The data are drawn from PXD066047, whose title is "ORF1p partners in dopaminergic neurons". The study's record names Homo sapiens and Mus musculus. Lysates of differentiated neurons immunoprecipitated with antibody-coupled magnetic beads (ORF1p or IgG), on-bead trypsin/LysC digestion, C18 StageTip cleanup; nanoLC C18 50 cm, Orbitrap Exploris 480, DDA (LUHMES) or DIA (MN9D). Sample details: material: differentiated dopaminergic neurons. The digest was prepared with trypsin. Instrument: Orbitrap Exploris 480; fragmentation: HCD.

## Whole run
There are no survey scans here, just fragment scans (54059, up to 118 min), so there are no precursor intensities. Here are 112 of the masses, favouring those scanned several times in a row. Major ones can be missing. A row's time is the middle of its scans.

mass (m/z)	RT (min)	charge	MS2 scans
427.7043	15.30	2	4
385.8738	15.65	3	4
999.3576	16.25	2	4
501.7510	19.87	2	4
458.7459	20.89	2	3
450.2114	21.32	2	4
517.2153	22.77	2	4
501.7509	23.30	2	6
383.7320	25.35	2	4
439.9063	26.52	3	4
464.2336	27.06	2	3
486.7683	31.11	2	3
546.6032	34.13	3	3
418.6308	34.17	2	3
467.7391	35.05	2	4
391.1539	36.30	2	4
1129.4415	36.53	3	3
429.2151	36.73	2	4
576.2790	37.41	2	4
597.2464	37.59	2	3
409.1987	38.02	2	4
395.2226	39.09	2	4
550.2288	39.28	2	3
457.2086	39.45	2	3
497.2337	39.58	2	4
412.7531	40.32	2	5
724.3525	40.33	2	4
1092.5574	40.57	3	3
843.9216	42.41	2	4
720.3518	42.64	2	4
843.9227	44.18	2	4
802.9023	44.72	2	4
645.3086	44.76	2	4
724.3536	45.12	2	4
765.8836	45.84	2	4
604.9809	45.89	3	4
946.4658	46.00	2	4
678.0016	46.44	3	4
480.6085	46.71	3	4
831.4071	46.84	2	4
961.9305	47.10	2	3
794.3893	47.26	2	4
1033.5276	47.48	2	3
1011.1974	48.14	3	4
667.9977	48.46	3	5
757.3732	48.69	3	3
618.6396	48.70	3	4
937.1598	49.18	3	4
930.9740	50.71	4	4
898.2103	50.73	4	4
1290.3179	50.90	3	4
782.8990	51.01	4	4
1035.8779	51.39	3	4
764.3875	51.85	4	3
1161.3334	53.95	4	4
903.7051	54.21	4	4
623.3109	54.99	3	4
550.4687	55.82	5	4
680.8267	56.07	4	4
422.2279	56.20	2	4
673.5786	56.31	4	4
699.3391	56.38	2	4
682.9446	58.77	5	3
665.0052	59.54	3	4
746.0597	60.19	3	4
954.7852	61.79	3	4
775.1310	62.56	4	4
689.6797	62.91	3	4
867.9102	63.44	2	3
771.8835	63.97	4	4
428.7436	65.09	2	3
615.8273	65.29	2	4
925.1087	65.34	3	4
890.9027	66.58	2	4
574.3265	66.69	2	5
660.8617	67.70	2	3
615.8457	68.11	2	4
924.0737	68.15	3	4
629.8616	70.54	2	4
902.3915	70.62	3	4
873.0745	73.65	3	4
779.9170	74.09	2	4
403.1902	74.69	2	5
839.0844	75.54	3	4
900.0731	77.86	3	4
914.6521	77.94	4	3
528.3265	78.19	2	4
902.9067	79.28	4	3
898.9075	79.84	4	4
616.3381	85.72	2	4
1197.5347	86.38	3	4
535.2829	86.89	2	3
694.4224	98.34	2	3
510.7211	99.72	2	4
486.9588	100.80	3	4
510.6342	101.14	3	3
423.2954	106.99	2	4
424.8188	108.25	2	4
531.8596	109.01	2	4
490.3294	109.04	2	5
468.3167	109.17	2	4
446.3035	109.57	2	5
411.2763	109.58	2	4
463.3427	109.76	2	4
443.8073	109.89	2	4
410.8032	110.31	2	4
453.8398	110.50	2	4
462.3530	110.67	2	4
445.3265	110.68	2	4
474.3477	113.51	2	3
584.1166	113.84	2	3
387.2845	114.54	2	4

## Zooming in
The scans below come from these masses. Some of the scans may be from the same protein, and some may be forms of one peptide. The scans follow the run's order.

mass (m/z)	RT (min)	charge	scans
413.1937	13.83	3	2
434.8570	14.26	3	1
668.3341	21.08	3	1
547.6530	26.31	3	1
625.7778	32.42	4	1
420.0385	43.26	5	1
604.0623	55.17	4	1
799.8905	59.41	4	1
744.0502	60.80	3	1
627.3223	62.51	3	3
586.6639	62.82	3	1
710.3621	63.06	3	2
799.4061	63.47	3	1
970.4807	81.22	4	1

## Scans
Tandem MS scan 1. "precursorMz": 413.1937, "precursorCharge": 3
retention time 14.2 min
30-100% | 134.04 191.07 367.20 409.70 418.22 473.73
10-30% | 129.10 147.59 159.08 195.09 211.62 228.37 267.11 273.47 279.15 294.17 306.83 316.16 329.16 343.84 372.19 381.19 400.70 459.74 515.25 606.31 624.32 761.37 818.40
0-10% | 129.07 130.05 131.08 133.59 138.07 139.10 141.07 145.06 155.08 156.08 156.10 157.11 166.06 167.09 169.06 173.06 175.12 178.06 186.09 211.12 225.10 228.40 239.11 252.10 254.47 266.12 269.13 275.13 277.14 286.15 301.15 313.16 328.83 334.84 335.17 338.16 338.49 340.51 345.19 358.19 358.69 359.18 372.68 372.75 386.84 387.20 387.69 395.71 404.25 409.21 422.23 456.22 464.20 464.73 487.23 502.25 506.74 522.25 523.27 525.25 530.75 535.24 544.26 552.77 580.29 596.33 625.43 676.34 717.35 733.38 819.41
Putative peptide: RHQTTHGQTGD
How sure: secure, 99%
Other contenders: none close
Matched peaks: y1 134.04, b7^2 409.70, b8^2 473.73, y2 191.07, b6^2 381.19, b5 624.32, b2 294.17, b9-H2O^2 515.25, b2^2 147.59, int. TG 159.08, b7 818.40, b5-H2O 606.31, int. HG 195.09, b6-H2O^2 372.19, b3^2 211.62, b7-H2O^2 400.70, b6-NH3^2 372.68, y2-H2O 173.06, b10^2 552.77, b3 422.23, int. HG-CO 167.09, a5 596.33, int. GQ 186.09, b8-H2O^2 464.73, int. TG-CO 131.08, b10-NH3^2 544.26, b2-NH3 277.14, int. TG-H2O 141.07, int. HQ 266.12, int. TH 239.11, b4 523.27, int. TH-CO 211.12, y9-NH3^2 464.20

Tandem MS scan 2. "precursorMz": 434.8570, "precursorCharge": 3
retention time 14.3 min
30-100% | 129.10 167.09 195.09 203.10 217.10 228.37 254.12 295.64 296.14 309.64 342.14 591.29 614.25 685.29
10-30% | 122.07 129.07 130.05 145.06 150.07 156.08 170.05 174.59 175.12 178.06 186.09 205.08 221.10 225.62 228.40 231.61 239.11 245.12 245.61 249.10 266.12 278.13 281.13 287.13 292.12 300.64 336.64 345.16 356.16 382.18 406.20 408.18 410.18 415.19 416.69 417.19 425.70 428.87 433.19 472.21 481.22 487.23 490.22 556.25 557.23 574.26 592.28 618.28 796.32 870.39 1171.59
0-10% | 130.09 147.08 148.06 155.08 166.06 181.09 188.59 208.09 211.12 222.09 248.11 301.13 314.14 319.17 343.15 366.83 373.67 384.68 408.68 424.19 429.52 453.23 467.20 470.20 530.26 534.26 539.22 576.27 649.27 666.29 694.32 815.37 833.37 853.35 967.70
Putative peptide: GHTHGQAGSQHGE
How sure: secure, 99%
Other contenders: none close
Matched peaks: b2 195.09, y3 342.14, b6^2 309.64, b4^2 217.10, a2 167.09, y6 614.25, b3 296.14, y7 685.29, int. HT 239.11, b3-H2O 278.13, b9-H2O^2 408.18, b10^2 481.22, y5 557.23, int. AG 129.07, y1-H2O 130.05, int. GSQH 410.18, y2 205.08, b5 490.22, int. GQ 186.09, int. HT-H2O 221.10, b7^2 345.16, b5-H2O 472.21, int. GS 145.06, y8-NH3 796.32, b4 433.19, b9^2 417.19, b4-H2O 415.19, int. QH 266.12, b6 618.28, b6-H2O^2 300.64, b5^2 245.61, b7-NH3^2 336.64, b6-NH3^2 301.13, y7^2 343.15, b9-NH3^2 408.68, y1 148.06, y5-H2O 539.22, b8^2 373.67, b9 833.37, y4 470.20, b9-H2O 815.37, b4-H2O^2 208.09, y9-NH3 853.35, int. HT-CO 211.12

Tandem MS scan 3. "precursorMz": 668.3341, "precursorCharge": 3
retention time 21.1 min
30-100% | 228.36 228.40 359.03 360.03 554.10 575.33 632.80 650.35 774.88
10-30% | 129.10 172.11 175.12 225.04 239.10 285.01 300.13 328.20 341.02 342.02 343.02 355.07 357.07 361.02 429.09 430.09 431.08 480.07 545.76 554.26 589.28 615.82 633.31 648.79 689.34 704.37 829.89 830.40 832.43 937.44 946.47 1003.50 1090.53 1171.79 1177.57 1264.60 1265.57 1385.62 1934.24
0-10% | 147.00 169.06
Putative peptide: LGRQGNLSSSGNQEGSQKR
How sure: probable, 90%
Other contenders: none close
Matched peaks: y5 575.33, y12^2 632.80, y15^2 774.88, y16-NH3^2 830.40, y12 1264.60, y13^2 689.34, y16-H2O^2 829.89, y6 704.37, y11 1177.57, y1 175.12, y8 946.47, y7 832.43, y11^2 589.28, y10^2 545.76, int. QGN 300.13, y10 1090.53, y9 1003.50

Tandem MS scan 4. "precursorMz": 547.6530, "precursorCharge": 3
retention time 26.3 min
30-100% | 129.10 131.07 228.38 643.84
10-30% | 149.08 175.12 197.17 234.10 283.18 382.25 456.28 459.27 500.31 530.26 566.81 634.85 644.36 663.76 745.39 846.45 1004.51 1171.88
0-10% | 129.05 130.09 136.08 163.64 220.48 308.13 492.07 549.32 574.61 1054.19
Putative peptide: KLLPGKGTTGTQLNGR
How sure: probable, 90%
Other contenders: none close
Matched peaks: y13^2 643.84, y7 745.39, y10 1004.51, y4 459.27, y8 846.45, y13-H2O^2 634.85, int. PGK 283.18, y11^2 566.81, y1 175.12

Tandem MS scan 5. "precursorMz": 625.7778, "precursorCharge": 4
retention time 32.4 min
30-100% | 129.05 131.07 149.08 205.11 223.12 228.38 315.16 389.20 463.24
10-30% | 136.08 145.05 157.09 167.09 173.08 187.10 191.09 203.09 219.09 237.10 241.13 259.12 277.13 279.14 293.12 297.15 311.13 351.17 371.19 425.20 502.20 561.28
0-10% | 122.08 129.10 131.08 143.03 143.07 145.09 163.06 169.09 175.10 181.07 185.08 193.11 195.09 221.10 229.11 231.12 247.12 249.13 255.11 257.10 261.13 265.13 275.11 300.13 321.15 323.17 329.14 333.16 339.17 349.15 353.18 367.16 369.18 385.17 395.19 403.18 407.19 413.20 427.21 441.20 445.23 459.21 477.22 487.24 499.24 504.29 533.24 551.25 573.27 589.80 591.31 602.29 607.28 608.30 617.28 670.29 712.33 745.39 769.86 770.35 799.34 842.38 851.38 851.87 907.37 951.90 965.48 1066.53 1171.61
Putative peptide: HGSYGPAEYDYGHTGYGPSGGSRK
How sure: probable, 90%
Other contenders: none close
Matched peaks: a2 167.09, b5 502.20, Imm-Y 136.08, b7 670.29, b8 799.34, y16^2 13C 851.87, y1-H2O 129.10, y5 504.29, y14^2 712.33, y10 965.48, y11 1066.53, y15^2 769.86, y8^3 249.13, y16^2 851.38, y8 745.39, y16-H2O^2 842.38, b2 195.09, b6^2 300.13, y12^2 602.29

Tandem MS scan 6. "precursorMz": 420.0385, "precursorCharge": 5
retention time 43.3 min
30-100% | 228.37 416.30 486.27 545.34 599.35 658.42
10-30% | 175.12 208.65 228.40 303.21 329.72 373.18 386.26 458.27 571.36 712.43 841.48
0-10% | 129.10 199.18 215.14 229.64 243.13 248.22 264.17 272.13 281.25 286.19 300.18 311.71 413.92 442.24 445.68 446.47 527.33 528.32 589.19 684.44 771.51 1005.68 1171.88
Putative peptide: ENDAVTIQVLNQLIQ[Deamidated]KIR
How sure: favoured, 75%
Other contenders: something else - outside chance, 25%
Matched peaks: y4 545.34, y5 658.42, y3 416.30, y5^2 329.72, y1 175.12, y3^2 208.65, y6^2 386.26, y4-H2O 527.33, y6 771.51, int. TI 215.14, int. IQ[Deamidated] 243.13

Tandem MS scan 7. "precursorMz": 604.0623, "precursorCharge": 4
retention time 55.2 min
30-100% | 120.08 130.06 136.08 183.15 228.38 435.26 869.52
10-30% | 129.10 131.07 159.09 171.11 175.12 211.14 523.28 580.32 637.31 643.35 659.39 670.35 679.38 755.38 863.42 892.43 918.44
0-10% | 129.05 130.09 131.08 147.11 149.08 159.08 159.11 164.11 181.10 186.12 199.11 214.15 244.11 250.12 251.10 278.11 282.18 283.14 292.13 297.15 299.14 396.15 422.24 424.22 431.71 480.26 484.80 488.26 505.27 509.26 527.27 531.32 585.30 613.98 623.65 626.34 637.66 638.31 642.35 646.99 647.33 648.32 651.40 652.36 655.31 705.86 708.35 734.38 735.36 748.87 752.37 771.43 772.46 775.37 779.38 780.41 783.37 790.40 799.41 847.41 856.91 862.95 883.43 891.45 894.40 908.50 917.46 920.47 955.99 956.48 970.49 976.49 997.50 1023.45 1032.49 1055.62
Putative peptide: QRQNLDYNYYSVPIQIKDR
How sure: secure, 99%
Other contenders: none close
Matched peaks: Imm-Y 136.08, y7 869.52, y7^2 435.26, b6 755.38, y1 175.12, y5 659.39, b7 918.44, b8 1032.49, y9 1055.62, b4 527.27, y6 772.46, y8^2 484.80, y5-NH3 642.35, b4-H2O 509.26, y4 531.32

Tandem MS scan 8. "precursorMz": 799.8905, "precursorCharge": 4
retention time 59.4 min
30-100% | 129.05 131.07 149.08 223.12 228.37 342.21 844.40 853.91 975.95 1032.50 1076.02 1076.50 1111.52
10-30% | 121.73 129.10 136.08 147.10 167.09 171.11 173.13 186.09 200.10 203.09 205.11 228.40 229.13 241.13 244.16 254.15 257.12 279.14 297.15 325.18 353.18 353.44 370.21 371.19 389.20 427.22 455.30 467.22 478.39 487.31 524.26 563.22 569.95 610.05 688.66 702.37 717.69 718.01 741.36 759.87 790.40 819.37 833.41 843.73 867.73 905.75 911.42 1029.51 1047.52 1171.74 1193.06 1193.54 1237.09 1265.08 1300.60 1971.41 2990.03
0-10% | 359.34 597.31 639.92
Putative peptide: LGAGALNAGSYASLEDTSDKLDGTASEDGRVR
How sure: secure, 99%
Other contenders: none close
Matched peaks: y20^2 1076.02, y21^2 1111.52, y18^2 975.95, y16^2 853.91, y19^2 1032.50, a5 342.21, Imm-Y 136.08, y10^2 524.26, y22^2 1193.06, y8^3 297.15, y13^2 702.37, y24^2 1265.08, b5 370.21, int. GAGA 257.12, b2 171.11, y21^3 741.36, y17^2 911.42, int. GAG 186.09, y25^2 1300.60, y24^3 843.73, y19^3 688.66, y4^2 244.16, b12-NH3 1029.51, y10 1047.52, y14^2 759.87, int. AGA 200.10, y4 487.31

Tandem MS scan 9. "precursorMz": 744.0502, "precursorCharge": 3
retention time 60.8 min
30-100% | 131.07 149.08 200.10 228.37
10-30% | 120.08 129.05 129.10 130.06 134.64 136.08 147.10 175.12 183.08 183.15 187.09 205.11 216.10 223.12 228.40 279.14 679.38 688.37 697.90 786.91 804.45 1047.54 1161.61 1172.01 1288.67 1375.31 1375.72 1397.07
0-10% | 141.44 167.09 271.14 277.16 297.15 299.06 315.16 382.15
Putative peptide: AQAELENVSGALNEAESKTIR
How sure: probable, 90%
Other contenders: none close
Matched peaks: b2 200.10, y13 1375.72, y7 804.45, y1 175.12, y12 1288.67, y9 1047.54, b2-NH3 183.08, int. SGA 216.10, y13^2 688.37, int. VSGA 315.16, b3 271.14

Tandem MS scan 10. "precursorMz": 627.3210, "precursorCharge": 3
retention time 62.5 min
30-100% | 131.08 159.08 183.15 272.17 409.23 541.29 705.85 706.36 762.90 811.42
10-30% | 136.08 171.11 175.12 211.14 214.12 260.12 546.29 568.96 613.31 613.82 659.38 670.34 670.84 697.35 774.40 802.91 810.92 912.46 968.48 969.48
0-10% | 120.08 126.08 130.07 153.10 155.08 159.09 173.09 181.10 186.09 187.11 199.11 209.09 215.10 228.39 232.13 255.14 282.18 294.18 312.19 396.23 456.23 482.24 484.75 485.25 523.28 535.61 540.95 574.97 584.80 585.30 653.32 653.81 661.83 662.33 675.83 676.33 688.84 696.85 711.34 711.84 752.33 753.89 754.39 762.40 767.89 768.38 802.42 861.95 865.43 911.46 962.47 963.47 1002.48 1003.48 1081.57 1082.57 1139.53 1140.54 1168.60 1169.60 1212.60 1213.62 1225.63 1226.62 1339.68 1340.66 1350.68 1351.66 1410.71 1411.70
Putative peptide: unknown

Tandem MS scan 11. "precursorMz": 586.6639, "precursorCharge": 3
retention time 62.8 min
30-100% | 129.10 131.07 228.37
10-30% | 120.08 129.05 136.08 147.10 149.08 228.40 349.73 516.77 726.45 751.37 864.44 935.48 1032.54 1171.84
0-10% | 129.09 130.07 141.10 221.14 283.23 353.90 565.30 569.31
Putative peptide: KGLKEGIPALDNFLDK
How sure: probable, 90%
Other contenders: none close
Matched peaks: y1-H2O 129.10, Imm-F 120.08, y9^2 516.77, y7 864.44, y9 1032.54, y6 751.37, y8 935.48, b7 726.45, b3-H2O^2 141.10

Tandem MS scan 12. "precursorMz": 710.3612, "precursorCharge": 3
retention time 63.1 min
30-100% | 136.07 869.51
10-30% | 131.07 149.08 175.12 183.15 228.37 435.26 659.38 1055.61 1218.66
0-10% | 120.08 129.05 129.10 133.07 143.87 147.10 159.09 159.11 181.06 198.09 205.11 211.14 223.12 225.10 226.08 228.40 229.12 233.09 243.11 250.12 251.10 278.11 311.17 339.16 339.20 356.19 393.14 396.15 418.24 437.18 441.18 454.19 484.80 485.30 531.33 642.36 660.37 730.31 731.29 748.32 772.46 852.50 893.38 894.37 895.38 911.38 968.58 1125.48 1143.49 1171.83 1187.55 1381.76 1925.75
Against scan 7, this peptide measures about 284.16 Da lighter. Recurring here: scan 7's y1, y4, y5, y6, y7, y7^2, y8^2 and y9. Shifted by that mass: scan 7's b4 to 243.11 (b2 here), b8 to 748.32 (b6 here).
Putative peptide: QNLDYNYYSVPIQIKDR
How sure: secure, 99%
Other contenders: none close
Matched peaks: y7 869.51, Imm-Y 136.07, y7^2 435.26, y9 1055.61, y5 659.38, y10 1218.66, int. PI-CO 183.15, y1 175.12, b7-NH3 894.37, b6-H2O 730.31, y6 772.46, int. YN 278.11, y4 531.33, y8 968.58, b4-NH3 454.19, b7-H2O 893.38, b2 243.11, b6-NH3 731.29, int. YNY 441.18, int. PI 211.14, y3 418.24, int. YS-H2O 233.09, b6 748.32, b3-NH3 339.16, int. YN-CO 250.12, y7-NH3 852.50, b2-NH3 226.08, b9-H2O 1143.49, y11 1381.76, int. YS 251.10, b2-H2O 225.10, b7 911.38, y8^2 13C 485.30, y8^2 484.80, int. DYN 393.14, y5-NH3 642.36, b3 356.19, int. LD 229.12

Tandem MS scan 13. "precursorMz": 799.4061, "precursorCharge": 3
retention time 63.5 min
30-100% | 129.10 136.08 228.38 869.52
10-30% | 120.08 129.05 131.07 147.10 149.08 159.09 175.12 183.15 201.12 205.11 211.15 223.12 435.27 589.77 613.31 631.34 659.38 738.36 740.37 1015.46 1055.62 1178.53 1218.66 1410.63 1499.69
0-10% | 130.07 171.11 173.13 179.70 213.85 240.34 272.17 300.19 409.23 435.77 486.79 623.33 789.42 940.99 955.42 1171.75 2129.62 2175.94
Compared with scan 7, this peptide measures about 17.02 Da lighter. The peaks in common include scan 7's y1, y5, y7, y7^2 and y9. Moved by the same mass: scan 7's b6 to 738.36, b8 to 1015.46.
Putative peptide: [Gln->pyro-Glu]-QRQNLDYNYYSVPIQIKDR
How sure: probable, 90%
Other contenders: none close
Matched peaks: Imm-Y 136.08, y7 869.52, b8 1015.46, b6 738.36, y7^2 435.27, y9 1055.62, b9^2 589.77, y1 175.12, b9 1178.53, y5 659.38, b5 623.33

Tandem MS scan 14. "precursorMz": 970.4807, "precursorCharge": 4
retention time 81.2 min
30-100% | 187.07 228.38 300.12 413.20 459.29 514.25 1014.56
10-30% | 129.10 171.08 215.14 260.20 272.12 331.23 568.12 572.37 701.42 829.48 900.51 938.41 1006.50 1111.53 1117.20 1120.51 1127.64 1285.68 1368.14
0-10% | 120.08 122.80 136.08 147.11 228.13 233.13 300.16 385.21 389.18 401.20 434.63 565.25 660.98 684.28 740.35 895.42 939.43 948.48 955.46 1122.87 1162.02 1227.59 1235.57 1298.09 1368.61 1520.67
Putative peptide: [Acetyl]-AGELTPEEEAQYKKAFSAVDTDGNGTINAQELGAALK
How sure: probable, 90%
Other contenders: none close
Matched peaks: b3 300.12, y10 1014.56, int. GE 187.07, b4 413.20, b5 514.25, y5 459.29, y11 1127.64, y9 900.51, y8 829.48, y7 701.42, b2 171.08, y6 572.37, y2 260.20, int. LT 215.14, y1-H2O 129.10, y3 331.23, a3 272.12, int. PEEEAQ 684.28, Imm-Y 136.08, int. IN 228.13, y1 147.11, Imm-F 120.08, b7 740.35, int. GELT 401.20

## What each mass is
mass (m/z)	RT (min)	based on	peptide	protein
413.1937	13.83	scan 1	RHQTTHGQTGD	FLG2, a contaminant
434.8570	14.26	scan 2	GHTHGQAGSQHGE	FLG2, a contaminant
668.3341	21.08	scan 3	LGRQGNLSSSGNQEGSQKR	FLG2, a contaminant
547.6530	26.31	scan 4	KLLPGKGTTGTQLNGR	LSM14B
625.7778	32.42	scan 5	HGSYGPAEYDYGHTGYGPSGGSRK	FLG2, a contaminant
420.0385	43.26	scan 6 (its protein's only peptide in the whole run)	ENDAVTIQVLNQLIQ[Deamidated]KIR (uncertain)	VPS35, if the peptide is right (rests on one peptide)
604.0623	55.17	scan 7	QRQNLDYNYYSVPIQIKDR	DSC1, a contaminant
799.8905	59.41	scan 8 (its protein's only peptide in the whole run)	LGAGALNAGSYASLEDTSDKLDGTASEDGRVR	CLASP2 (rests on one peptide)
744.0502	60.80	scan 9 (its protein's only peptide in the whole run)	AQAELENVSGALNEAESKTIR	MYH14 (rests on one peptide)
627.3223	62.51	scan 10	unknown	-
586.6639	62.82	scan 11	KGLKEGIPALDNFLDK	EEF2
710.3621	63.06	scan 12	QNLDYNYYSVPIQIKDR	DSC1, a contaminant
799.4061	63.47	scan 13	[Gln->pyro-Glu]-QRQNLDYNYYSVPIQIKDR	DSC1, a contaminant
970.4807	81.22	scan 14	[Acetyl]-AGELTPEEEAQYKKAFSAVDTDGNGTINAQELGAALK	CALML5, a contaminant

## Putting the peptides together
- Scans 1, 2, 3 and 5: 4 peptides of Filaggrin-2 (FLG2, Q5D862), a common contaminant. These scans cover residues 162-180, 1823-1835, 1918-1928 and 2346-2369 of its 2391 residues.
- Scans 7, 12 and 13: 2 peptides of Desmocollin-1 (DSC1, Q08554), a common contaminant. These scans cover residues 633-651 of its 894 residues.